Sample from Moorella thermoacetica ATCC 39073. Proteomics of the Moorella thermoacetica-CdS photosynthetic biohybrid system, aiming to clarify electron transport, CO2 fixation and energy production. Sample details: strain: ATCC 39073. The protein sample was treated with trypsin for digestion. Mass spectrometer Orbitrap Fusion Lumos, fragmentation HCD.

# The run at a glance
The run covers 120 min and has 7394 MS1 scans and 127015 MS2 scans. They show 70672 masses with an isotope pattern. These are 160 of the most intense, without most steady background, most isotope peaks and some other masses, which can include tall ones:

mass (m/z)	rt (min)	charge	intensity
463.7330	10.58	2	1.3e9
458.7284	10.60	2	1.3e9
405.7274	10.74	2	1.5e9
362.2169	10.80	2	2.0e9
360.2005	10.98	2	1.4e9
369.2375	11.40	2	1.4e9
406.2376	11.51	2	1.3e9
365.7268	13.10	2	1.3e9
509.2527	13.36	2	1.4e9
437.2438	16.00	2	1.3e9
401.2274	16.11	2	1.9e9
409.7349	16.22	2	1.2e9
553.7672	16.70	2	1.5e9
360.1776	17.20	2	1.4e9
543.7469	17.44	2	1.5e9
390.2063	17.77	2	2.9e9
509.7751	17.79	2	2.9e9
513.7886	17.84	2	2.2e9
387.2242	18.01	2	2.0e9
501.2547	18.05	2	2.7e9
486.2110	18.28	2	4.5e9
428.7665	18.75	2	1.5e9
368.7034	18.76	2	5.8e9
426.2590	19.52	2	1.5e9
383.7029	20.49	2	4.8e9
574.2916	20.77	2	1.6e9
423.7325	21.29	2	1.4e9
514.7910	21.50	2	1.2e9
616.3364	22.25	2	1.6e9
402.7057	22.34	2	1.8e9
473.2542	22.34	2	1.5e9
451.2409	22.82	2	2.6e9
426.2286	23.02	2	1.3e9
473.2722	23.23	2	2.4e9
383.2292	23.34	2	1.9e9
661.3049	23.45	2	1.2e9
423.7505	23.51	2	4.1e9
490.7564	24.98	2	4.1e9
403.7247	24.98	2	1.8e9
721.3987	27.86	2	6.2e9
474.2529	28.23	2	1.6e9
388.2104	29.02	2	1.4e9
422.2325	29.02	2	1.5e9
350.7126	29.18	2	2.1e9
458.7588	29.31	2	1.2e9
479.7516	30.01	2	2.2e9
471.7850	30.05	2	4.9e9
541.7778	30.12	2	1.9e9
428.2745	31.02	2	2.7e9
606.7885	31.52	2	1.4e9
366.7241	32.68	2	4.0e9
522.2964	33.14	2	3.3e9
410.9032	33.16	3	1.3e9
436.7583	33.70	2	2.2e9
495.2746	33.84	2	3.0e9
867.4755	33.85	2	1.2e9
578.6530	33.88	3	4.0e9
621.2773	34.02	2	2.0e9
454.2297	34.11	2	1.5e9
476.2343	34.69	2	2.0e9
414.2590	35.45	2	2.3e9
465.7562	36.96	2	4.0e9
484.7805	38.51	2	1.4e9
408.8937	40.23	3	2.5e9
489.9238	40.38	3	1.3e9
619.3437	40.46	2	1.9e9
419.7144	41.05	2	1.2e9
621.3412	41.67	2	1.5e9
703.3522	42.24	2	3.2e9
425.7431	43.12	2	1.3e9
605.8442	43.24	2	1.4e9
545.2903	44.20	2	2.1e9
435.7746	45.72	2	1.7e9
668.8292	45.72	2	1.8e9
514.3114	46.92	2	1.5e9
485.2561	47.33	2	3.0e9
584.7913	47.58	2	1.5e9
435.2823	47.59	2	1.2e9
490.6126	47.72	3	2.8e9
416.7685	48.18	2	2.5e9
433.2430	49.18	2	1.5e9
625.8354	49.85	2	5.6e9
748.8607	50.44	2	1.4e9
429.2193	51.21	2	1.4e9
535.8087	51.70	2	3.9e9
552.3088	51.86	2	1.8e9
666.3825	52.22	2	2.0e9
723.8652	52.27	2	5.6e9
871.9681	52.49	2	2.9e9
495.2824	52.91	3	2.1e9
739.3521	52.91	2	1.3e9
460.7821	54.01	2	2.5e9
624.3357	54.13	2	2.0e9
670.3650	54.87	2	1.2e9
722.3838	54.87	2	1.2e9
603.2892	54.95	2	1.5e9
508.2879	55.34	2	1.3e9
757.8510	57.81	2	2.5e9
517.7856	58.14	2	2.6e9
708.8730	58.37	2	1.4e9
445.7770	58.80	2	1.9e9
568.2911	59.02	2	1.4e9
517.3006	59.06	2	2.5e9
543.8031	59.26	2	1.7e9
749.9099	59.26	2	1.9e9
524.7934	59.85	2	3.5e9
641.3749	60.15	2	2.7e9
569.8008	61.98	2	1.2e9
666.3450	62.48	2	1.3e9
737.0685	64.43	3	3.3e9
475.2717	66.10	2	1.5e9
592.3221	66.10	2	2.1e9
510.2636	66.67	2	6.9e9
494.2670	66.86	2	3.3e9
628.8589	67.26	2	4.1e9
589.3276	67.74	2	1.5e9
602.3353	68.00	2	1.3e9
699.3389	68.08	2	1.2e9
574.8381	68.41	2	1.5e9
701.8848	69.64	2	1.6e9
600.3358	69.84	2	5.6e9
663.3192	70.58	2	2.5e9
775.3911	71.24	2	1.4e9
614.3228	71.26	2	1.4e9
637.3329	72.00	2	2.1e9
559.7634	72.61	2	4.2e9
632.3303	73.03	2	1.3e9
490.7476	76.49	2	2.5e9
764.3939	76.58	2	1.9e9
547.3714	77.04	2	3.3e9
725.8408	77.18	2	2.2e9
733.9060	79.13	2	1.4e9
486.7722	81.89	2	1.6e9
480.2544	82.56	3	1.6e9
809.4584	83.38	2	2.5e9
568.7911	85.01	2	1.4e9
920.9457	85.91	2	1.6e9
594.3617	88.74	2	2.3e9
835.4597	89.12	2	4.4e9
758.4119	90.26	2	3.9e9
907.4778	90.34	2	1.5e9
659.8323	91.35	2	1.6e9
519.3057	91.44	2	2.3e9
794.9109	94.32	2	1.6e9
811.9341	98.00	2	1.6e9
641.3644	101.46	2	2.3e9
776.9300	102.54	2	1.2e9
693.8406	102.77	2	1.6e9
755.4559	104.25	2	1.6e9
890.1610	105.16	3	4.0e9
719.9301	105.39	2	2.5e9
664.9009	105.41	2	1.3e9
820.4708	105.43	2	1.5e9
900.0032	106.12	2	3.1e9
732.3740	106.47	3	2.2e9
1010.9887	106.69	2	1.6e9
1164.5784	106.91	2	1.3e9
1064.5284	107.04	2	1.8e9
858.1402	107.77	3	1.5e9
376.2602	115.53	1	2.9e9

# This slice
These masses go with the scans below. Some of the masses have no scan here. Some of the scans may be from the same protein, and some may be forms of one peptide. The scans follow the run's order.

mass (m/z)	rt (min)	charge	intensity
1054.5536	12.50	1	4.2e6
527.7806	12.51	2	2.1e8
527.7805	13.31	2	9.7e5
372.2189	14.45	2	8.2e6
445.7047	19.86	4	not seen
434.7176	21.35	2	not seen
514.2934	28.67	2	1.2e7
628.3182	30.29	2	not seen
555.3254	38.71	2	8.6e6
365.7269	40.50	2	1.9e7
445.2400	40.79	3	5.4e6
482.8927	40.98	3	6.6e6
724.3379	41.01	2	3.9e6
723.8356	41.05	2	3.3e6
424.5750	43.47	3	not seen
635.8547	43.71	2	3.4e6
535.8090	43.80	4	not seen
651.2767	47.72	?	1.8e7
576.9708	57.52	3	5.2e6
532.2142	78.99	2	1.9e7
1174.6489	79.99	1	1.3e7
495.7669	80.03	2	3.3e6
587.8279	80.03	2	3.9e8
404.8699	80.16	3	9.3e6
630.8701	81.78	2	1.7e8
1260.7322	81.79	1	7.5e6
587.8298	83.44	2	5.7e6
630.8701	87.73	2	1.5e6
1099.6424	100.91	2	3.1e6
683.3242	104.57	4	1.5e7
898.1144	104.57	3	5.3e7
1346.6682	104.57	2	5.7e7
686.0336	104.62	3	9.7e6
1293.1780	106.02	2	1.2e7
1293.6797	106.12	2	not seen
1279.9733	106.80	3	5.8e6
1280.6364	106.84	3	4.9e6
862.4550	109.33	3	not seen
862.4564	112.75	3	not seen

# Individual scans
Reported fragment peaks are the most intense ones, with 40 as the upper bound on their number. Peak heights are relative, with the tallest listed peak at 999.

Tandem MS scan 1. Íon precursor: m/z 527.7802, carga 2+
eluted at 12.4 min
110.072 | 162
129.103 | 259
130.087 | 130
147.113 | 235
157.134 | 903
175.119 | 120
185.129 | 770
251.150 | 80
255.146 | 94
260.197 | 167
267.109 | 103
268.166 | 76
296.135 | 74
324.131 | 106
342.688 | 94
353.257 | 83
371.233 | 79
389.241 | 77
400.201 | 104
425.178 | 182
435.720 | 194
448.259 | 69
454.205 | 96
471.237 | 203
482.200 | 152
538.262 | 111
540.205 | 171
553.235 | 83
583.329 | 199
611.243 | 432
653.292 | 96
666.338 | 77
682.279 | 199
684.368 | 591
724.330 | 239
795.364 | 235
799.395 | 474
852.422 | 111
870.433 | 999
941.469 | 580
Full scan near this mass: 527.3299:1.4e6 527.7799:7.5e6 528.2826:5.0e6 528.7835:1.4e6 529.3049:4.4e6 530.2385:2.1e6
Potential peptides:
1) LAADTGHEIK - 0.99
Protein: Tritium exchange subunit (Moth_0019, Q2RMI0)
What each peak is:
y1	147.113
y2	260.197
y3	389.241
y6	684.368
y6 2+	342.688
y7	799.395
y7 2+	400.201
y8	870.433
y8 2+	435.720
y9	941.469
y9 2+	471.237
b2	185.129
b8	795.364
y1-H2O	129.103
y1-NH3	130.087
y3-H2O	371.233
y8-H2O	852.422
a2	157.134
int(HE)	267.109
int(TGH)	296.135
int(GHE)	324.131
int(TGHE)	425.178
imm(H)	110.072

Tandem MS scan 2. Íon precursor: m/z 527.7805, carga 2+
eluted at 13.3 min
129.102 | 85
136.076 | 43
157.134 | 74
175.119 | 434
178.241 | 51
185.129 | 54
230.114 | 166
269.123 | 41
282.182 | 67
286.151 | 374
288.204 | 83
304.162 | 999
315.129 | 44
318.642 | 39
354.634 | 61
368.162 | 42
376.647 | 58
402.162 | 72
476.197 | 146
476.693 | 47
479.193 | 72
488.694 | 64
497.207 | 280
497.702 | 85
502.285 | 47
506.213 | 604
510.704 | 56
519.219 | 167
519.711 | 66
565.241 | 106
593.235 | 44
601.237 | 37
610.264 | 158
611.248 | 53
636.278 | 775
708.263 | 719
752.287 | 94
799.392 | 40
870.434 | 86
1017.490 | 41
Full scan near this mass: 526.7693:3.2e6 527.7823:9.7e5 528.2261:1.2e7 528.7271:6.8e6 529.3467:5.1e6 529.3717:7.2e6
The same precursor as scan 1. Shared peaks include that scan's b2, y7 and y8.
Potential peptides:
1) LAADTGHEIK - 0.60
2) something unlisted - 0.40
Protein: Tritium exchange subunit (Moth_0019, Q2RMI0), if the peptide is right
What each peak is:
y7	799.392
y8	870.434
b2	185.129
y1-H2O	129.102
a2	157.134

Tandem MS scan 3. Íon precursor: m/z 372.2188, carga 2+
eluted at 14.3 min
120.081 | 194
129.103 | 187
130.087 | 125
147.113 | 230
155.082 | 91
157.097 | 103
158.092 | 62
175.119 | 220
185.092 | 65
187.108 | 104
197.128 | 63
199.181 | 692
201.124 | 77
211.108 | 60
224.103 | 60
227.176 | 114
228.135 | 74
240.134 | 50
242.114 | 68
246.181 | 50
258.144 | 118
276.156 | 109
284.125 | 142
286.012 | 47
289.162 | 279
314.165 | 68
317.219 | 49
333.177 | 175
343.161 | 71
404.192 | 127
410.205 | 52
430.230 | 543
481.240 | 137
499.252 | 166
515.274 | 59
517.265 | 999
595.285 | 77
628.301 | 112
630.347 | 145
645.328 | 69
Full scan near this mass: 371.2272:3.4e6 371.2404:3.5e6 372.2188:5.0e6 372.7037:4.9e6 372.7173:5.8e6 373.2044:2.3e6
Potential peptides:
1) LISPGEK - 0.99
Protein: Tritium exchange subunit (Moth_0019, Q2RMI0)
What each peak is:
y1	147.113
y2	276.156
y3	333.177
y4	430.230
y5	517.265
y6	630.347
b2	227.176
y1-H2O	129.103
y1-NH3	130.087
y2-H2O	258.144
y5-H2O	499.252
a2	199.181
int(PG)	155.082
int(SP-CO)	157.097
int(SP)	185.092
int(IS)	201.124
int(SPG-H2O)	224.103
int(SPG)	242.114
int(PGE)	284.125

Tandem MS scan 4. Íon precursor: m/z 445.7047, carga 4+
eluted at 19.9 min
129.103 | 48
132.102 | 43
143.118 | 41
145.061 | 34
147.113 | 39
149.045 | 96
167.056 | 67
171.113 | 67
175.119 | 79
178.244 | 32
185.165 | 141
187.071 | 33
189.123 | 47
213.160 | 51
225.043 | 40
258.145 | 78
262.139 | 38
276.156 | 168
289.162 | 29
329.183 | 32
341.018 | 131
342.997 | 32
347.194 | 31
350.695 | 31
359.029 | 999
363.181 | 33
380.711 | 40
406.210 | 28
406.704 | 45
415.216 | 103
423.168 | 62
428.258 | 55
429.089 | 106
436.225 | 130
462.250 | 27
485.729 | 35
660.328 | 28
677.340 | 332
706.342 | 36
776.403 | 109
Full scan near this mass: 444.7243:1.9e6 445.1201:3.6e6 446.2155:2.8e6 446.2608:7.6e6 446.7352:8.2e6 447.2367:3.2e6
Potential peptides:
1) GNEHLGAMGFTEHSHR - 0.60
2) something unlisted - 0.40
Protein: Metal dependent phosphohydrolase (Moth_1692, Q2RHU5), if the peptide is right
What each peak is:
y1	175.119
y8 2+	485.729

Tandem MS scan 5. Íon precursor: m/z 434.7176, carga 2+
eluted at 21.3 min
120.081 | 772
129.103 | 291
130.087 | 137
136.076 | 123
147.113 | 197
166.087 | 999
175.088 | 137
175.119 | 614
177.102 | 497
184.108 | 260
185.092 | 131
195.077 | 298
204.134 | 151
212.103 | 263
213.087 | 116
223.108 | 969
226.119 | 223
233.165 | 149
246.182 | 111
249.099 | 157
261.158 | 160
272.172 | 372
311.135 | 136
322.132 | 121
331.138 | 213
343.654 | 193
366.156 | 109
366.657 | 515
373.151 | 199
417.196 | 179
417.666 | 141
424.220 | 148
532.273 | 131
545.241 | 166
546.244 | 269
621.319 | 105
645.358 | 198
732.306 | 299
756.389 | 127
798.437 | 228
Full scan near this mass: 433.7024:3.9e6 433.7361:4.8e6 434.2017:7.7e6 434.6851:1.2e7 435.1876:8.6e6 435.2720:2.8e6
Potential peptides: unassigned

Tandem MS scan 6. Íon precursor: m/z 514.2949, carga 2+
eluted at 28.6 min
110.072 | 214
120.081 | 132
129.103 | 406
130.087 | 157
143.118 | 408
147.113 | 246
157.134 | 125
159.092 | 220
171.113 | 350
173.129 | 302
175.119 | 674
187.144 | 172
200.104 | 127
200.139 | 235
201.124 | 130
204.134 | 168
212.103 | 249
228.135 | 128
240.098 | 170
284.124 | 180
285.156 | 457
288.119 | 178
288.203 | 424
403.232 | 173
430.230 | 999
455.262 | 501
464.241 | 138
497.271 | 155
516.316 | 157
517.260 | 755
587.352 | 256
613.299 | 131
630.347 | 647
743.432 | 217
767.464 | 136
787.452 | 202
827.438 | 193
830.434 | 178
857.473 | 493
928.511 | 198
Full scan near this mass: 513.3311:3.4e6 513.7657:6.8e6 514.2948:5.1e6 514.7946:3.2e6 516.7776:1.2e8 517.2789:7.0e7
Relative to scan 3, this peptide measures about 284.15 Da heavier. Recurring here: that scan's y1, y4, y5 and y6.
Potential peptides:
1) VANLISPGEK - 0.99
Protein: Tritium exchange subunit (Moth_0019, Q2RMI0)
What each peak is:
y1	147.113
y4	430.230
y5	517.260
y6	630.347
y7	743.432
y8	857.473
y9	928.511
b2	171.113
b3	285.156
y1-H2O	129.103
y1-NH3	130.087
a2	143.118
int(IS-CO)	173.129
int(NL-CO)	200.139
int(IS)	201.124
int(NL)	228.135
int(PGE)	284.124

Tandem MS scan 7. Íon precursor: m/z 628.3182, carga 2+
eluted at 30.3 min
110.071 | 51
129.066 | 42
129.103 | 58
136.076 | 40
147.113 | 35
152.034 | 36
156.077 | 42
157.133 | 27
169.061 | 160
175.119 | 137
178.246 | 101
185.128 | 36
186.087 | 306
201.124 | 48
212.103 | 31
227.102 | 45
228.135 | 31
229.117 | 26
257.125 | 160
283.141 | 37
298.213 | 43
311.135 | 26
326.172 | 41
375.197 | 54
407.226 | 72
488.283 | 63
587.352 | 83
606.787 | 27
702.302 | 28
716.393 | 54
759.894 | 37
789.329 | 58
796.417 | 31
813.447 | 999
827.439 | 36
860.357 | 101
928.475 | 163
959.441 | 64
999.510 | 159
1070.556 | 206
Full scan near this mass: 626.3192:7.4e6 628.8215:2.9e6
Potential peptides:
1) GQAADPEVIAER - 0.99
Protein: Tritium exchange subunit (Moth_0019, Q2RMI0)
What each peak is:
y1	175.119
y3	375.197
y4	488.283
y5	587.352
y6	716.393
y7	813.447
y7 2+	407.226
y8	928.475
y9	999.510
y10	1070.556
b2	186.087
b3	257.125
y7-NH3	796.417
b2-NH3	169.061
b4-NH3	311.135
int(IA-CO)	157.133
int(IA)	185.128
int(EV-CO)	201.124
int(PE)	227.102
int(EV)	229.117
int(PEV)	326.172

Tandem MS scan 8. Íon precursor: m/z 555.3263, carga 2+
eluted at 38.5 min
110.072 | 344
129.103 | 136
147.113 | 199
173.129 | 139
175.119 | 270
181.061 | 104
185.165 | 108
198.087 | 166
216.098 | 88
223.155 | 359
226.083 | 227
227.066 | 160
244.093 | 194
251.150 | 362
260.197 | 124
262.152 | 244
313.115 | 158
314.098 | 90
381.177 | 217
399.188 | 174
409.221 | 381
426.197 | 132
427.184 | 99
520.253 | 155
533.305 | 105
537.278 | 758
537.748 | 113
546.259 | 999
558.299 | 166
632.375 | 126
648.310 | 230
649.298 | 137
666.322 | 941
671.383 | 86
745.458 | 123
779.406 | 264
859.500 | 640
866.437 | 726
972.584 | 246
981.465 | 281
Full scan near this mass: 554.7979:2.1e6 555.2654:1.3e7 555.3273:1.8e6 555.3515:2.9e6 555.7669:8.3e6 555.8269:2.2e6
Potential peptides:
1) HLNLVASISR - 0.99
Protein: Metal dependent phosphohydrolase (Moth_1692, Q2RHU5)
What each peak is:
y1	175.119
y2	262.152
y5	533.305
y6	632.375
y7	745.458
y8	859.500
y9	972.584
b2	251.150
a2	223.155
imm(H)	110.072
Probable second peptide in the scan: QDSLEQFSR (2+), giving b2 244.093, y3 409.221, y4 537.278, y5 666.322, y6 779.406, y7 866.437, y8 981.465

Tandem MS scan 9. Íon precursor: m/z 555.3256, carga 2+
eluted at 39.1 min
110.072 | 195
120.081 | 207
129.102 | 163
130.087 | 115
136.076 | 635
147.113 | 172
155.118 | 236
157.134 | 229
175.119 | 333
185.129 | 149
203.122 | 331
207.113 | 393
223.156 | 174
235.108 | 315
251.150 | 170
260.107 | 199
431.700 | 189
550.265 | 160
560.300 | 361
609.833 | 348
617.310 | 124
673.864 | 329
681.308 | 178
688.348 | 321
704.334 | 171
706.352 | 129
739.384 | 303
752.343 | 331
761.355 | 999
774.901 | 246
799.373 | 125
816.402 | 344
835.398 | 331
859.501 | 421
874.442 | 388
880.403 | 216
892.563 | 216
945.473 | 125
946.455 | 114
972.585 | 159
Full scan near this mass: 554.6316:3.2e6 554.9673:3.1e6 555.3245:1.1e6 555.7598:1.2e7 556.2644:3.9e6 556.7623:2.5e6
The same precursor as scan 8. The peaks in common include that scan's b2, y1, y8 and y9.
Potential peptides:
1) HLNLVASISR - 0.90
Protein: Metal dependent phosphohydrolase (Moth_1692, Q2RHU5)
What each peak is:
y1	175.119
y8	859.501
y9	972.585
b2	251.150
a2	223.156
imm(H)	110.072
Probable second peptide in the scan: VMQAMDLM[+15.9949]R (2+), giving y4 550.265, y5 681.308, y6 752.343, y7 880.403

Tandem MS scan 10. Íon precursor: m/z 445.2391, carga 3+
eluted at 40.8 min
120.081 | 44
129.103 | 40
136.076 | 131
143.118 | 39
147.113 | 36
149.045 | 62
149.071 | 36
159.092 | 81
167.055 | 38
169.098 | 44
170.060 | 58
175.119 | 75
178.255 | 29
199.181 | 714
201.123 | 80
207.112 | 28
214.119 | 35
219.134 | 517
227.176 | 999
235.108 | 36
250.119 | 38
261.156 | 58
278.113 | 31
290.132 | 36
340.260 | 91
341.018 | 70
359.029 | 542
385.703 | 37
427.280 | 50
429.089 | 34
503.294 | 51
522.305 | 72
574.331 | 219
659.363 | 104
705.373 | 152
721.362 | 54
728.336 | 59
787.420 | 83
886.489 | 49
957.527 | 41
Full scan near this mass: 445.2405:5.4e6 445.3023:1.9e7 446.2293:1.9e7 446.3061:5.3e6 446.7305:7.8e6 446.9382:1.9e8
Potential peptides:
1) VNYAVQHSFLR - 0.90
Protein: Metal dependent phosphohydrolase (Moth_1692, Q2RHU5)
What each peak is:
y1	175.119
y4	522.305
y5	659.363
y6	787.420
y7	886.489
y8	957.527
b2	214.119
y6-NH3 2+	385.703
imm(F)	120.081
imm(Y)	136.076

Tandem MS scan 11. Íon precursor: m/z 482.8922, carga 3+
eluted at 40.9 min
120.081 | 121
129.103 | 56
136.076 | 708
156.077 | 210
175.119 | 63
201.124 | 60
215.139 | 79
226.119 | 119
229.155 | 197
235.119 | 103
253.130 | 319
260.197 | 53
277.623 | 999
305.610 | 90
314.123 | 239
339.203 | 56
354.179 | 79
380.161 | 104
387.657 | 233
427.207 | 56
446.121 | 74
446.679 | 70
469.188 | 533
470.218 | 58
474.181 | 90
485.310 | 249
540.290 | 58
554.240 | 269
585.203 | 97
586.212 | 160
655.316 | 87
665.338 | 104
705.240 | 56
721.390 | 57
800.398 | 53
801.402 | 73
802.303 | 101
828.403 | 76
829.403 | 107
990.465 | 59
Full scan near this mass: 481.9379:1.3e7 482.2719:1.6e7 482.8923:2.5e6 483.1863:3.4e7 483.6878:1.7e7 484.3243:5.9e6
Potential peptides:
1) NNDISTFDIHDR - 0.90
Protein: Metal dependent phosphohydrolase (Moth_1692, Q2RHU5)
What each peak is:
y1	175.119
y3	427.207
y4	540.290
y5	655.316
y8	990.465
imm(F)	120.081

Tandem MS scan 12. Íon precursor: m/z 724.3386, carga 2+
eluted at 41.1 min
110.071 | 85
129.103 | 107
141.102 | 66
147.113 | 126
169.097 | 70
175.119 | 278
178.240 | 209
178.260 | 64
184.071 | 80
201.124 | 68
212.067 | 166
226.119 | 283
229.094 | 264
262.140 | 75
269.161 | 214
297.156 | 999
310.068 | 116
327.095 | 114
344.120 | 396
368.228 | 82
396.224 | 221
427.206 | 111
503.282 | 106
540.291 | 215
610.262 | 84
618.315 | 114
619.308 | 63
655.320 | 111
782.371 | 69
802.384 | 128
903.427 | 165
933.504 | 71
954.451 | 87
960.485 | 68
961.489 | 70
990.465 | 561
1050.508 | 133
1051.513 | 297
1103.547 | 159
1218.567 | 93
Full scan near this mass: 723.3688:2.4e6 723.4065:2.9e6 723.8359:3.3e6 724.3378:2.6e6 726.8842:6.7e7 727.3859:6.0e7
Potential peptides:
1) NNDISTFDIHDR isolated at M+1 - 0.99
Protein: Metal dependent phosphohydrolase (Moth_1692, Q2RHU5)
What each peak is:
y1	175.119
y3	427.206
y4	540.291
y5	655.320
y6	802.384
y7	903.427
y8	990.465
y9	1103.547
y10	1218.567
b2	229.094
b3	344.120
b2-NH3	212.067
b3-NH3	327.095
int(IS)	201.124
imm(H)	110.071

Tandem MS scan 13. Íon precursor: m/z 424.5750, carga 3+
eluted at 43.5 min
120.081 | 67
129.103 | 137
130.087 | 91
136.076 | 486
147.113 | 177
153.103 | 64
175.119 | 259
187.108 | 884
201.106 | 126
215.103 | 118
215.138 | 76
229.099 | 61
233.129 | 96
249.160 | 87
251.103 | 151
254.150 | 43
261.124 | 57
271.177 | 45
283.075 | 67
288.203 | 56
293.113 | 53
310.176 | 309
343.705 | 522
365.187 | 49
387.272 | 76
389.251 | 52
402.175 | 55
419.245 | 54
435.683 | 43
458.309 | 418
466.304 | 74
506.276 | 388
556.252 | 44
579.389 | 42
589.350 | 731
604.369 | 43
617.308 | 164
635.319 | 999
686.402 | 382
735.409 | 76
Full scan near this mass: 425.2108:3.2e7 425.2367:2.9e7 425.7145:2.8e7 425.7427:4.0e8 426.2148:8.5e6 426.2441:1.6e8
Potential peptides: unassigned

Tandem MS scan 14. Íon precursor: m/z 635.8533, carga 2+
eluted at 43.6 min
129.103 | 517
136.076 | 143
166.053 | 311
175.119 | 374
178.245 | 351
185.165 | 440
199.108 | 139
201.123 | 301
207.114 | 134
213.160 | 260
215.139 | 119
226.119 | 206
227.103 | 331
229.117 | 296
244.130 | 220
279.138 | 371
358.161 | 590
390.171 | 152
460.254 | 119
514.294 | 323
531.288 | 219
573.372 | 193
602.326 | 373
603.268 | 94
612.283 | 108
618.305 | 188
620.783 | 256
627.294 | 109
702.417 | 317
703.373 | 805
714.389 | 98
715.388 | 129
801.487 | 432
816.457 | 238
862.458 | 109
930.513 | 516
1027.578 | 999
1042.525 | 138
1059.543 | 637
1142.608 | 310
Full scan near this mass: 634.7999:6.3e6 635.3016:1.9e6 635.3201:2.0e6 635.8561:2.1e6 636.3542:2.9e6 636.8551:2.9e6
Potential peptides:
1) KDPEVEALITR - 0.99
Protein: Metal dependent phosphohydrolase (Moth_1692, Q2RHU5)
What each peak is:
y1	175.119
y5	573.372
y6	702.417
y7	801.487
y9	1027.578
y9 2+	514.294
y10	1142.608
b2	244.130
b2-H2O	226.119
b2-NH3	227.103
int(EVE)	358.161
Probable second peptide in the scan: LVENLTAAGVER (2+), giving b2 213.160, y4 460.254, y5 531.288, y6 602.326, y7 703.373, y8 816.457, y10 1059.543

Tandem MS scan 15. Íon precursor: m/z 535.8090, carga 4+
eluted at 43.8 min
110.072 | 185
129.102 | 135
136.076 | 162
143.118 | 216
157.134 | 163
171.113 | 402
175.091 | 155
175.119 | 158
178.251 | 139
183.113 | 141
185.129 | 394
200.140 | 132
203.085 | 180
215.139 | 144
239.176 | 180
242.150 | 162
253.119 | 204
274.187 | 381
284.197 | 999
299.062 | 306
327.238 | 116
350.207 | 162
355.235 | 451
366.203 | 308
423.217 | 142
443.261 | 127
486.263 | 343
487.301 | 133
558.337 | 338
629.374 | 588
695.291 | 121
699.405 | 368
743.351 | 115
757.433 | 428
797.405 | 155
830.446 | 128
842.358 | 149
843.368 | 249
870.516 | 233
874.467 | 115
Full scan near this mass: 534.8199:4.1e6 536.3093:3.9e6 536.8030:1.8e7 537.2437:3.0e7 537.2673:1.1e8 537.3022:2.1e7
Potential peptides: unassigned
Several fragments fit a peptide of similar m/z: AMLQAAAAAVR (2+), giving y1 175.119, b2 203.085, y2 274.187, y5 487.301, y6 558.337, y7 629.374, y8 757.433, y9 870.516

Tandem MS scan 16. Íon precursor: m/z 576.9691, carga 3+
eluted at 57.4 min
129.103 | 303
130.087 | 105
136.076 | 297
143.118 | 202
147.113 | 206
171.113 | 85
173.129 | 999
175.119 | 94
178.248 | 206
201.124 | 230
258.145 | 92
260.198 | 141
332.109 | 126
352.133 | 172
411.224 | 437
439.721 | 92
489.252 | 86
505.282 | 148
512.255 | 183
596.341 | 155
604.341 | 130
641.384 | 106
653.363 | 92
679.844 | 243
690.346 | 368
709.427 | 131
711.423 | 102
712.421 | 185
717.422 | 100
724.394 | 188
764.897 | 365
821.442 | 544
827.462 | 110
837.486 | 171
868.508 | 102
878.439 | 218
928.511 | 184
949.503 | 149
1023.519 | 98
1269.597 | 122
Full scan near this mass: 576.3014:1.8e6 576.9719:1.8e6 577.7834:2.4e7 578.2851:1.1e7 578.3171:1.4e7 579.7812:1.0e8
Potential peptides: no confident match

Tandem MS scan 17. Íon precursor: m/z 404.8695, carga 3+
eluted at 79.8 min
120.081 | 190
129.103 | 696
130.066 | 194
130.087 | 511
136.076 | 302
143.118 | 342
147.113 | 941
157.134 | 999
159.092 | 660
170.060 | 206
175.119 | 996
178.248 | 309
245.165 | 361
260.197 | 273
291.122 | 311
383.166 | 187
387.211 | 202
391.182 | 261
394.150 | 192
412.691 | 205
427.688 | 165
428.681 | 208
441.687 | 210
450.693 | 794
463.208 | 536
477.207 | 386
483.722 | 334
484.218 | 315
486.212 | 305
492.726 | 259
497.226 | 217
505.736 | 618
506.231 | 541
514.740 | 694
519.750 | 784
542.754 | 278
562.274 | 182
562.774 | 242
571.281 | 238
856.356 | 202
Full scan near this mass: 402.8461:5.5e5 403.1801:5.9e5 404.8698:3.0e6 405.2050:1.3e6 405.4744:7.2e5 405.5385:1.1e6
Potential peptides:
1) ALWAEVTSGLK with a calcium ion in place of two protons (+37.947 Da) (unlocalised) - 0.40
2) something unlisted - 0.60
Protein: Tritium exchange subunit (Moth_0019, Q2RMI0), if the peptide is right
What each peak is:
y1	147.113
y2	260.197
y9 2+	514.740
y10 2+	571.281
y1-H2O	129.103
y1-NH3	130.087
y8-H2O 2+	412.691
y9-H2O 2+	505.736
y9-NH3 2+	506.231
y10-H2O 2+	562.274
y10-NH3 2+	562.774
a2	157.134
imm(W)	159.092

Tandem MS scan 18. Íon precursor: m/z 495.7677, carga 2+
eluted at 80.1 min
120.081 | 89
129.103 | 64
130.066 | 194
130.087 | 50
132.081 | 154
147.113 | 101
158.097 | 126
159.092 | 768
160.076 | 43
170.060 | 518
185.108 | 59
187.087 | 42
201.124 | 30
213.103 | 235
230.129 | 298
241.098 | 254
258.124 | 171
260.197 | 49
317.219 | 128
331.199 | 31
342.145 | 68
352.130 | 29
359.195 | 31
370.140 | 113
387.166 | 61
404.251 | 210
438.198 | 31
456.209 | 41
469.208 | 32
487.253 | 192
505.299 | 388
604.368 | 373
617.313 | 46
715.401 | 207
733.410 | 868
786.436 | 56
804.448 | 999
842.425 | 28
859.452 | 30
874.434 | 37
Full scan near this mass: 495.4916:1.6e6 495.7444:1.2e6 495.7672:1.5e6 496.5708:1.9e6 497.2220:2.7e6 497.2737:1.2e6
Potential peptides:
1) WAEVTSGLK - 0.99
Protein: Tritium exchange subunit (Moth_0019, Q2RMI0)
What each peak is:
y1	147.113
y2	260.197
y3	317.219
y4	404.251
y5	505.299
y6	604.368
y7	733.410
y8	804.448
b2	258.124
b3	387.166
y1-H2O	129.103
y1-NH3	130.087
y7-H2O	715.401
y8-H2O	786.436
a2	230.129
precursor-NH3 2+	487.253
int(VT)	201.124
int(TSGL)	359.195
imm(W)	159.092

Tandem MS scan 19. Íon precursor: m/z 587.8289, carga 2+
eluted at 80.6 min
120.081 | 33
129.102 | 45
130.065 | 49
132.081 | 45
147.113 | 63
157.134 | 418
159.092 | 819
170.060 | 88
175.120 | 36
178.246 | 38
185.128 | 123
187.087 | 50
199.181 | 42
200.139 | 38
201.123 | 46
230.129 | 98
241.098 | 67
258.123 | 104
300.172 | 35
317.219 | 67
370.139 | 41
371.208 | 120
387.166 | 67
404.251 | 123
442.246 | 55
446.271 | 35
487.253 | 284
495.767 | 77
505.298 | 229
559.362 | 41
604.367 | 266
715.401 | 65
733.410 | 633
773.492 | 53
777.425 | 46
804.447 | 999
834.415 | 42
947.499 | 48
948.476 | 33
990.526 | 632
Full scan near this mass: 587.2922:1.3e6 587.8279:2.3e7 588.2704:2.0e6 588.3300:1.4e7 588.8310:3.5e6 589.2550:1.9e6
Compared with scan 18, this peptide measures about 184.12 Da heavier. The two peak together, so the shorter may have broken off the longer in the ion source. The peaks in common include scan 18's y1, y3, y4, y5, y6, y7 and y8. Moved by the same mass: that scan's b2 to 442.246 (b4 here).
Potential peptides:
1) ALWAEVTSGLK - 0.99
Protein: Tritium exchange subunit (Moth_0019, Q2RMI0)
What each peak is:
y1	147.113
y3	317.219
y4	404.251
y5	505.298
y6	604.367
y7	733.410
y8	804.447
y9	990.526
y9 2+	495.767
b2	185.128
b3	371.208
b4	442.246
y1-H2O	129.102
y7-H2O	715.401
y9-NH3 2+	487.253
a2	157.134
int(VT)	201.123
int(WA-CO)	230.129
int(WA)	258.123
int(LW)	300.172
int(WAE)	387.166
imm(W)	159.092

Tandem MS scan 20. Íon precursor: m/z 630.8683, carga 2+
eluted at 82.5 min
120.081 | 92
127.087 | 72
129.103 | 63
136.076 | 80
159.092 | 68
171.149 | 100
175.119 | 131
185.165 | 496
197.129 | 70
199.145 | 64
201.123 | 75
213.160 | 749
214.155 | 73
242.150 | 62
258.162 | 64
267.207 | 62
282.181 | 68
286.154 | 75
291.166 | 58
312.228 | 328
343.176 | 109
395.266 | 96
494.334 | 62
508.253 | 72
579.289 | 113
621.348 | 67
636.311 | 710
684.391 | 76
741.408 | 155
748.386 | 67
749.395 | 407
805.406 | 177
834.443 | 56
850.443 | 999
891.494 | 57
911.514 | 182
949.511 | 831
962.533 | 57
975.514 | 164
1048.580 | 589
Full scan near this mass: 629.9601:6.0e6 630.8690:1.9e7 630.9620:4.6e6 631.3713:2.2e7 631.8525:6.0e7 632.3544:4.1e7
Potential peptides:
1) VLVVTIGAFGER - 0.99
Protein: Tritium exchange subunit (Moth_0019, Q2RMI0)
What each peak is:
y1	175.119
y4	508.253
y5	579.289
y6	636.311
y7	749.395
y8	850.443
y9	949.511
y10	1048.580
b2	213.160
b3	312.228
y2-H2O	286.154
y3-H2O	343.176
b5-H2O	494.334
a2	185.165
int(VV-CO)	171.149
int(VV)	199.145
int(VT)	201.123
int(IGA)	242.150
imm(F)	120.081

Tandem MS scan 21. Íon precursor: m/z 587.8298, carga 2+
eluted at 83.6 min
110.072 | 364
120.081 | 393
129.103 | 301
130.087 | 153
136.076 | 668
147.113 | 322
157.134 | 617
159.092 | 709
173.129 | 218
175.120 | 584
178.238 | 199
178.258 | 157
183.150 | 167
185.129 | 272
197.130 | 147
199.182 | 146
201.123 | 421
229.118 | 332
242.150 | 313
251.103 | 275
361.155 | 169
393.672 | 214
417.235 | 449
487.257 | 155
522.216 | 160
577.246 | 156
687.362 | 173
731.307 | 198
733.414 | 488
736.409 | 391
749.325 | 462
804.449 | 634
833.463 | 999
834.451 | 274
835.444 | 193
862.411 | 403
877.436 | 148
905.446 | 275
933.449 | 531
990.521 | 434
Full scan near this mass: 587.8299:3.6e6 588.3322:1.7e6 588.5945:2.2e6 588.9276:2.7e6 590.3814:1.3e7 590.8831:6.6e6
The same precursor as scan 19, but 3 min later. The peaks in common include that scan's b2, y1, y7, y8 and y9.
Potential peptides:
1) ALWAEVTSGLK - 0.90
Protein: Tritium exchange subunit (Moth_0019, Q2RMI0)
What each peak is:
y1	147.113
y7	733.414
y8	804.449
y9	990.521
b2	185.129
y1-H2O	129.103
y1-NH3	130.087
y9-NH3 2+	487.257
a2	157.134
imm(W)	159.092

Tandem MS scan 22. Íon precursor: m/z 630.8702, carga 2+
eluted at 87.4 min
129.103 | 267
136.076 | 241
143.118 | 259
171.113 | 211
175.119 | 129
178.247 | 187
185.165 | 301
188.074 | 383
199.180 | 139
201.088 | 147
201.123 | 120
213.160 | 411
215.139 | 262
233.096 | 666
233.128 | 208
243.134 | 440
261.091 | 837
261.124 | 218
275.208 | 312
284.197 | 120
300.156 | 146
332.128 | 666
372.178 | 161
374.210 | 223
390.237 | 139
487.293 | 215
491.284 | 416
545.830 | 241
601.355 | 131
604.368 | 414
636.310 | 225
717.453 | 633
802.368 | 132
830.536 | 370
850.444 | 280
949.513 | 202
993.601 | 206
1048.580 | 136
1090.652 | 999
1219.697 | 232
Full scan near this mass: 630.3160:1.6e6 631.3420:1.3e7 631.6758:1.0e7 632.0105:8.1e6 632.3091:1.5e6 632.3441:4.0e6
Same precursor as scan 20, but 5 min later. Shared peaks include that scan's b2, y1, y6, y8, y9 and y10.
Potential peptides:
1) VLVVTIGAFGER - 0.90
Protein: Tritium exchange subunit (Moth_0019, Q2RMI0)
What each peak is:
y1	175.119
y6	636.310
y8	850.444
y9	949.513
y10	1048.580
b2	213.160
a2	185.165
Probable second peptide in the scan: MEAVLEEPYILITDKK (3+), giving b2 261.091, y2 275.208, b3 332.128, y3 390.237, y4 491.284, y5 604.368, y6 717.453, b7 802.368, y7 830.536, y8 993.601, y9 1090.652, y10 1219.697

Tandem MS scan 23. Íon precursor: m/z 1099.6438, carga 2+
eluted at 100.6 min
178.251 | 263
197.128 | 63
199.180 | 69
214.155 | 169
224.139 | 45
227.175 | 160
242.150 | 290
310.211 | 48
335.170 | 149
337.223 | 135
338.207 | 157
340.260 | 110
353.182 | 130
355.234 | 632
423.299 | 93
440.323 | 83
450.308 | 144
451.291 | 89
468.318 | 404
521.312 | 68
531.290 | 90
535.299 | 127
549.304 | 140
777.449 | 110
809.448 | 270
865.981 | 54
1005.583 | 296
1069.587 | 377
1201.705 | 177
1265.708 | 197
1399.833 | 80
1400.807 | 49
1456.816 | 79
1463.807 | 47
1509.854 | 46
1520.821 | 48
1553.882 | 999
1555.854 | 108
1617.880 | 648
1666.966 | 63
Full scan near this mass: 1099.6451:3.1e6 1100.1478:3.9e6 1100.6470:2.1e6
Potential peptides:
1) QILLLPGPTPVPPQVALAM[+15.9949]AR - 0.90
Protein: Tritium exchange subunit (Moth_0019, Q2RMI0)
What each peak is:
y10	1069.587
y10 2+	535.299
y12	1265.708
y14	1463.807
y15	1520.821
y16	1617.880
y16 2+	809.448
y17 2+	865.981
b2	242.150
b3	355.234
b4	468.318
y10-CH4SO	1005.583
y12-CH4SO	1201.705
y16-CH4SO	1553.882
y16-CH4SO 2+	777.449
y17-CH4SO	1666.966
b2-H2O	224.139
b3-H2O	337.223
b3-NH3	338.207
b4-H2O	450.308
b4-NH3	451.291
a2	214.155
a4	440.323
int(PV)	197.128
int(IL-CO)	199.180
int(IL)	227.175
int(ILL)	340.260
int(PGPT)	353.182
int(PGPTPV)	549.304

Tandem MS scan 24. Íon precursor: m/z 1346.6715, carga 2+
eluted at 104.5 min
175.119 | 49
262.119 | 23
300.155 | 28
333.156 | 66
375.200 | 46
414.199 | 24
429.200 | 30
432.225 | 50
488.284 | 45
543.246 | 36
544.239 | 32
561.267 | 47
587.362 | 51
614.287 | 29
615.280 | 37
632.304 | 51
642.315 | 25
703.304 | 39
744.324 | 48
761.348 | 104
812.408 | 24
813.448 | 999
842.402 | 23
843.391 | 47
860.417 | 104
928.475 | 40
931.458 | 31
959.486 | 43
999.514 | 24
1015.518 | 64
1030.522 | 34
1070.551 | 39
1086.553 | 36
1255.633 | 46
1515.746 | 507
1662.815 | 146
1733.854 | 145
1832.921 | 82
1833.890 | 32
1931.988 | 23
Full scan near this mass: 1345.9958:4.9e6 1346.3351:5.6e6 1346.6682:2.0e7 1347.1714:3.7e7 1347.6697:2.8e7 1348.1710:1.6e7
Relative to scan 7, the neutral mass is about 1436.71 Da heavier. Recurring here: that scan's y1, y3, y4, y7, y8, y9 and y10.
Potential peptides:
1) AFNVEAEVVAFPYGQAADPEVIAER - 0.99
Protein: Tritium exchange subunit (Moth_0019, Q2RMI0)
What each peak is:
y1	175.119
y3	375.200
y4	488.284
y7	813.448
y8	928.475
y9	999.514
y10	1070.551
y12	1255.633
y14	1515.746
y15	1662.815
y16	1733.854
y17	1832.921
y18	1931.988
b3	333.156
b4	432.225
b5	561.267
b6	632.304
b7	761.348
b8	860.417
b9	959.486
b10	1030.522
b5-NH3	544.239
b6-NH3	615.280
b7-NH3	744.324
b8-H2O	842.402
b8-NH3	843.391
int(FN)	262.119
int(VEA)	300.155
int(NVEA)	414.199
int(VEAE)	429.200

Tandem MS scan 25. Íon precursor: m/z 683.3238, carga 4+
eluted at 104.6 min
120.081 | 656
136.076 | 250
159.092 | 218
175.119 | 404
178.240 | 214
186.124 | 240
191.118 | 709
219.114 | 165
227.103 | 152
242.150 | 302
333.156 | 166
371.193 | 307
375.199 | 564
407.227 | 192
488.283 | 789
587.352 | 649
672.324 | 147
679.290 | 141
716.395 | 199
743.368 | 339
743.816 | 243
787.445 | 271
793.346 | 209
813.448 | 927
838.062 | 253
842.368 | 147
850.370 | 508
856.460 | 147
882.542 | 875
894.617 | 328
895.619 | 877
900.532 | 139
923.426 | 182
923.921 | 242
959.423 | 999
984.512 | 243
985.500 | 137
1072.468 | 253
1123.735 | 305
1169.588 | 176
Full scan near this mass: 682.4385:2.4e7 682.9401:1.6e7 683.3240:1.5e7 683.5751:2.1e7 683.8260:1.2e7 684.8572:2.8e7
Potential peptides:
1) AFNVEAEVVAFPYGQAADPEVIAER with a calcium ion in place of two protons (+37.947 Da); the site is not settled - 0.40
2) something unlisted - 0.60
Protein: Tritium exchange subunit (Moth_0019, Q2RMI0), if the peptide is right
What each peak is:
y1	175.119
y3	375.199
y4	488.283
y5	587.352
y6	716.395
y7	813.448
y7 2+	407.227
b2	219.114
b3	333.156
a2	191.118
imm(F)	120.081
imm(Y)	136.076

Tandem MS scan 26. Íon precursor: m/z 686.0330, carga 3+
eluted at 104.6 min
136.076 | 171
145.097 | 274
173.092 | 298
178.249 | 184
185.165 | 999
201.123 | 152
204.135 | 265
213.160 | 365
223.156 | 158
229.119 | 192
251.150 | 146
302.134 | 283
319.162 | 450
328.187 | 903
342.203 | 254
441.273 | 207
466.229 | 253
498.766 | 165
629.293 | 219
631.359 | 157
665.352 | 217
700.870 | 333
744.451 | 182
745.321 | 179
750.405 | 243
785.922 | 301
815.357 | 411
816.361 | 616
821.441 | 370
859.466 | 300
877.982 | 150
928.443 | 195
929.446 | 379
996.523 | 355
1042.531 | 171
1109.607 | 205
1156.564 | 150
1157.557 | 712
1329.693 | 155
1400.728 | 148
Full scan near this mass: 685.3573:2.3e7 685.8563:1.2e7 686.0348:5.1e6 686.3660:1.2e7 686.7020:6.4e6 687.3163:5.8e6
Potential peptides:
1) TAELAAVAGYLHDIGNVVSR - 0.99
Protein: Metal dependent phosphohydrolase (Moth_1692, Q2RHU5)
What each peak is:
y6	631.359
y8	859.466
y9	996.523
y9 2+	498.766
y10	1109.607
y12	1329.693
y12 2+	665.352
y13	1400.728
y13 2+	700.870
y14 2+	750.405
y15 2+	785.922
y16 2+	821.441
y17 2+	877.982
b2	173.092
b3	302.134
a2	145.097
imm(Y)	136.076

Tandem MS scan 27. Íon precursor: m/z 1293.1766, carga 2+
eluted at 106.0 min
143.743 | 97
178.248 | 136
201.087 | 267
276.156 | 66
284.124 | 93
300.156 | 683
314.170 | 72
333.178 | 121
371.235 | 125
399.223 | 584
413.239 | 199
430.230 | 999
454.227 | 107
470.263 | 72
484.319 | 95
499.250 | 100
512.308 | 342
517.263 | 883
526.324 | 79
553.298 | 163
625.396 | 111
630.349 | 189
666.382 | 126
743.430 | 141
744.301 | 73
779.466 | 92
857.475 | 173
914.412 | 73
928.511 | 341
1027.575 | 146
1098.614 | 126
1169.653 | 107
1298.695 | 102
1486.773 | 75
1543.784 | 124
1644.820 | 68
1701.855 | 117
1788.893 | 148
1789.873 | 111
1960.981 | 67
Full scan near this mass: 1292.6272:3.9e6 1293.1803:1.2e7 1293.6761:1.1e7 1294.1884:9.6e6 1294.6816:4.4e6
Relative to scan 6, this peptide measures about 1557.76 Da heavier. Shared peaks include that scan's y4, y5, y6, y7, y8 and y9.
Potential peptides:
1) AEVVILTASGTGGMEAAVANLISPGEK - 0.99
Protein: Tritium exchange subunit (Moth_0019, Q2RMI0)
What each peak is:
y2	276.156
y3	333.178
y4	430.230
y5	517.263
y6	630.349
y7	743.430
y8	857.475
y9	928.511
y10	1027.575
y11	1098.614
y12	1169.653
y13	1298.695
y15	1486.773
y16	1543.784
y17	1644.820
y18	1701.855
y19	1788.893
y21	1960.981
b2	201.087
b3	300.156
b4	399.223
b5	512.308
b6	625.396
y5-H2O	499.250
b8-H2O	779.466
int(PGE)	284.124

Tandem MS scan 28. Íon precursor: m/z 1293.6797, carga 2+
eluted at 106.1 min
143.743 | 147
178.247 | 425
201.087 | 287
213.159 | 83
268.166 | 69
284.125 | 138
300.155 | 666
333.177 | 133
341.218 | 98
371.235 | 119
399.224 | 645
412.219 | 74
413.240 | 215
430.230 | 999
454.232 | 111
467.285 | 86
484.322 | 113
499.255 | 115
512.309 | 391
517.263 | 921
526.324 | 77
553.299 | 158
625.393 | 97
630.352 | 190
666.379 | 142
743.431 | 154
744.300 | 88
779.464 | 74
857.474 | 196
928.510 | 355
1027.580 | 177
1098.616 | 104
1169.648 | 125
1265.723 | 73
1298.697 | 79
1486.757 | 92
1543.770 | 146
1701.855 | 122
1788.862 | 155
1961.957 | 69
Potential peptides:
1) AEVVILTASGTGGMEAAVANLISPGEK isolated at M+1 - 0.99
Protein: Tritium exchange subunit (Moth_0019, Q2RMI0)
What each peak is:
y3	333.177
y4	430.230
y5	517.263
y6	630.352
y7	743.431
y8	857.474
y9	928.510
y10	1027.580
y11	1098.616
y12	1169.648
y13	1298.697
y15	1486.757
y16	1543.770
y18	1701.855
b2	201.087
b3	300.155
b4	399.224
b5	512.309
b6	625.393
y4-H2O	412.219
y5-H2O	499.255
b8-H2O	779.464
int(VI)	213.159
int(PGE)	284.125
int(NLI)	341.218

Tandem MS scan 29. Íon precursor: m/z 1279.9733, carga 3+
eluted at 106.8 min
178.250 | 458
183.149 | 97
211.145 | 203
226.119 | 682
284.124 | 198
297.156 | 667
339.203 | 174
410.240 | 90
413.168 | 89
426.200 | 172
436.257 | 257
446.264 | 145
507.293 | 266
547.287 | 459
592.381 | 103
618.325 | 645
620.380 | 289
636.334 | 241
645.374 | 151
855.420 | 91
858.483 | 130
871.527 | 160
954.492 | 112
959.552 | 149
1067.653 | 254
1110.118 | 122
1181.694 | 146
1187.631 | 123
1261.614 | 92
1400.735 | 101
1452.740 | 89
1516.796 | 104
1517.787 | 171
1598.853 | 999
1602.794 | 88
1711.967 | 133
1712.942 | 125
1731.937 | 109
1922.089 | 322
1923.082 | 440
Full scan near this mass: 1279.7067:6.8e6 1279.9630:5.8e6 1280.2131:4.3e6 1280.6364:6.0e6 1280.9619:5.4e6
Potential peptides:
1) LGMPADEAATIMGAIGNHEEEYGQAVNPVGAALILADK isolated at M+1 - 0.55
2) something unlisted - 0.45
Protein: Metal dependent phosphohydrolase (Moth_1692, Q2RHU5), if the peptide is right
What each peak is:
y4	446.264
y9	871.527
y11	1067.653
y12	1181.694
y30-H2O 2+	1517.787

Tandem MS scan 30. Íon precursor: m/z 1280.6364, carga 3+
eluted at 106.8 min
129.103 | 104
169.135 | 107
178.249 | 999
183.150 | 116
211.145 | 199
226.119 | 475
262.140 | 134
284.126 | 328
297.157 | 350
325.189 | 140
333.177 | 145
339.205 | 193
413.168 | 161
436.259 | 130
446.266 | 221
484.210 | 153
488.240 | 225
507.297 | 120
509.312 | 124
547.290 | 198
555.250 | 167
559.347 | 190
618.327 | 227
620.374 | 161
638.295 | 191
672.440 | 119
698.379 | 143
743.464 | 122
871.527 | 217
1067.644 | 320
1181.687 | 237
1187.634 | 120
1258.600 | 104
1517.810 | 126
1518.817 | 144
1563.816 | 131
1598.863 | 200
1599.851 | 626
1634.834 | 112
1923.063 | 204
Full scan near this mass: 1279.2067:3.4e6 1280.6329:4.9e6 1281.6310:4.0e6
Potential peptides:
1) LGMPADEAATIMGAIGNHEEEYGQAVNPVGAALILADK isolated at M+3 - 0.80
2) LGMPADEAATIMGAIGN[+0.9840]HEEEYGQAVNPVGAALILADK isolated at M+2 - 0.05
3) something unlisted - 0.15
The extra dalton could be deamidation or an isotope peak.
Protein: Metal dependent phosphohydrolase (Moth_1692, Q2RHU5)
What each peak is (top candidate):
y2	262.140
y3	333.177
y4	446.266
y5	559.347
y6	672.440
y7	743.464
y9	871.527
y9 2+	436.259
y11	1067.644
y12	1181.687
b13	1258.600
y1-H2O	129.103
int(PAD)	284.126
int(PVGA)	325.189
int(PADE)	413.168
int(PVGAAL)	509.312

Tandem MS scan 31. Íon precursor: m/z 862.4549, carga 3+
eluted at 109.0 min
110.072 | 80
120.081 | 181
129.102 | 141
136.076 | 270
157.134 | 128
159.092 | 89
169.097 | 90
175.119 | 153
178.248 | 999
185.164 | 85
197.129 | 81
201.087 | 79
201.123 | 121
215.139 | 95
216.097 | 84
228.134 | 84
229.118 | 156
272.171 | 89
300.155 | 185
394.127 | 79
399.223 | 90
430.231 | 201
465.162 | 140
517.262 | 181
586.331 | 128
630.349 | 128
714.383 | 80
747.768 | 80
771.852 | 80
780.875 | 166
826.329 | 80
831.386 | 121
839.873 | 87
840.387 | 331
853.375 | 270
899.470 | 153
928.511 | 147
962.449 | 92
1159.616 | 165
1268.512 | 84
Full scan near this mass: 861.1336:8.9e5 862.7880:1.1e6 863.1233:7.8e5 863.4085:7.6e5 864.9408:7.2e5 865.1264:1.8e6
Same neutral mass as scan 27, at another charge, but 3 min later. Shared peaks include scan 27's b2, b3, b4, y4, y5, y6 and y9.
Potential peptides:
1) AEVVILTASGTGGMEAAVANLISPGEK - 0.90
Protein: Tritium exchange subunit (Moth_0019, Q2RMI0)
What each peak is:
y4	430.231
y5	517.262
y6	630.349
y9	928.511
b2	201.087
b3	300.155
b4	399.223
y1-H2O	129.102

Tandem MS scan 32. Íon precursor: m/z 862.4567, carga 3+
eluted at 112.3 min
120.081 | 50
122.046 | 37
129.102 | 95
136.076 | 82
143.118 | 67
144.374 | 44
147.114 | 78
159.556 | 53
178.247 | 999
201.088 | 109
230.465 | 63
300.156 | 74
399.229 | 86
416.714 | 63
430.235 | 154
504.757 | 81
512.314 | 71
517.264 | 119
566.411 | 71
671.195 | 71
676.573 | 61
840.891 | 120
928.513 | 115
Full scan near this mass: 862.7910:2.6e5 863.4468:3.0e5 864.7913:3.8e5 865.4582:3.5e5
Same precursor as scan 31, but 3 min later. The peaks in common include that scan's b2, b3, b4, y4, y5 and y9.
Potential peptides:
1) AEVVILTASGTGGMEAAVANLISPGEK - 0.90
Protein: Tritium exchange subunit (Moth_0019, Q2RMI0)
What each peak is:
y1	147.114
y4	430.235
y5	517.264
y9	928.513
b2	201.088
b3	300.156
b4	399.229
b5	512.314
y1-H2O	129.102

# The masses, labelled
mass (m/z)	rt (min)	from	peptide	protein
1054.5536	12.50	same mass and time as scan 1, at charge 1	LAADTGHEIK	Tritium exchange subunit (Q2RMI0)
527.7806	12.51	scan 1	LAADTGHEIK	Tritium exchange subunit (Q2RMI0)
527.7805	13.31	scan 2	LAADTGHEIK (uncertain)	Tritium exchange subunit (Q2RMI0), if the peptide is right
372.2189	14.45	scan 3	LISPGEK	Tritium exchange subunit (Q2RMI0)
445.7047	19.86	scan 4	GNEHLGAMGFTEHSHR (uncertain)	Metal dependent phosphohydrolase (Q2RHU5), if the peptide is right
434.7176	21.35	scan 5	unlabelled	-
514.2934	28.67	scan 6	VANLISPGEK	Tritium exchange subunit (Q2RMI0)
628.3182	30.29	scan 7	GQAADPEVIAER	Tritium exchange subunit (Q2RMI0)
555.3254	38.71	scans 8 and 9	HLNLVASISR	Metal dependent phosphohydrolase (Q2RHU5)
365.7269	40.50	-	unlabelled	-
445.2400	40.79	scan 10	VNYAVQHSFLR	Metal dependent phosphohydrolase (Q2RHU5)
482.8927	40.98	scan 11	NNDISTFDIHDR	Metal dependent phosphohydrolase (Q2RHU5)
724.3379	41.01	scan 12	NNDISTFDIHDR isolated at M+1	Metal dependent phosphohydrolase (Q2RHU5)
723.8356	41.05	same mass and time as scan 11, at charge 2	NNDISTFDIHDR	Metal dependent phosphohydrolase (Q2RHU5)
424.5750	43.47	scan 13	unlabelled	-
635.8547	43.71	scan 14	KDPEVEALITR	Metal dependent phosphohydrolase (Q2RHU5)
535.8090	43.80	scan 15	unlabelled	-
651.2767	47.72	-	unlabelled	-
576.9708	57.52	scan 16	unlabelled	-
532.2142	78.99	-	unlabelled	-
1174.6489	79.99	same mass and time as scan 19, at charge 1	ALWAEVTSGLK	Tritium exchange subunit (Q2RMI0)
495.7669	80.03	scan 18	WAEVTSGLK	Tritium exchange subunit (Q2RMI0)
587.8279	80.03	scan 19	ALWAEVTSGLK	Tritium exchange subunit (Q2RMI0)
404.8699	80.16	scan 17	ALWAEVTSGLK, carrying a calcium ion in place of two protons (+37.947 Da) at an undetermined site (only a guess)	Tritium exchange subunit (Q2RMI0), if the peptide is right
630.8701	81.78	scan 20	VLVVTIGAFGER	Tritium exchange subunit (Q2RMI0)
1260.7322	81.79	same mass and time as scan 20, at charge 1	VLVVTIGAFGER	Tritium exchange subunit (Q2RMI0)
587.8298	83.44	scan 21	ALWAEVTSGLK	Tritium exchange subunit (Q2RMI0)
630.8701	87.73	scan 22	VLVVTIGAFGER	Tritium exchange subunit (Q2RMI0)
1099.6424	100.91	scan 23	QILLLPGPTPVPPQVALAM[+15.9949]AR	Tritium exchange subunit (Q2RMI0)
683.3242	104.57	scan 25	AFNVEAEVVAFPYGQAADPEVIAER with a calcium ion in place of two protons (+37.947 Da) (unlocalised) (only a guess)	Tritium exchange subunit (Q2RMI0), if the peptide is right
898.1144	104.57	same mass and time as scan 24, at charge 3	AFNVEAEVVAFPYGQAADPEVIAER	Tritium exchange subunit (Q2RMI0)
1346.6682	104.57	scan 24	AFNVEAEVVAFPYGQAADPEVIAER	Tritium exchange subunit (Q2RMI0)
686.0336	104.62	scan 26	TAELAAVAGYLHDIGNVVSR	Metal dependent phosphohydrolase (Q2RHU5)
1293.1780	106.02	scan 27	AEVVILTASGTGGMEAAVANLISPGEK	Tritium exchange subunit (Q2RMI0)
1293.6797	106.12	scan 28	AEVVILTASGTGGMEAAVANLISPGEK isolated at M+1	Tritium exchange subunit (Q2RMI0)
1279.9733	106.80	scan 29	LGMPADEAATIMGAIGNHEEEYGQAVNPVGAALILADK isolated at M+1 (uncertain)	Metal dependent phosphohydrolase (Q2RHU5), if the peptide is right
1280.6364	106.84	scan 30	LGMPADEAATIMGAIGNHEEEYGQAVNPVGAALILADK isolated at M+3 (uncertain)	Metal dependent phosphohydrolase (Q2RHU5)
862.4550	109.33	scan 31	AEVVILTASGTGGMEAAVANLISPGEK	Tritium exchange subunit (Q2RMI0)
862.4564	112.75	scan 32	AEVVILTASGTGGMEAAVANLISPGEK	Tritium exchange subunit (Q2RMI0)

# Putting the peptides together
- Scans 1, 3, 6, 7, 18, 19, 20, 21, 22, 23, 24, 27, 28, 31 and 32: 10 peptides of Tritium exchange subunit (Moth_0019, Q2RMI0). These scans cover residues 5-25, 37-47, 54-92 and 99-133 of its 388 residues. Scans 2, 17 and 25 may belong here too.
- Scans 8, 9, 10, 11, 12, 14, 26 and 30: 6 peptides of Metal dependent phosphohydrolase (Moth_1692, Q2RHU5). These scans cover residues 11-21, 38-47, 59-78, 96-133 and 143-165 of its 221 residues. Scans 4 and 29 may belong here too.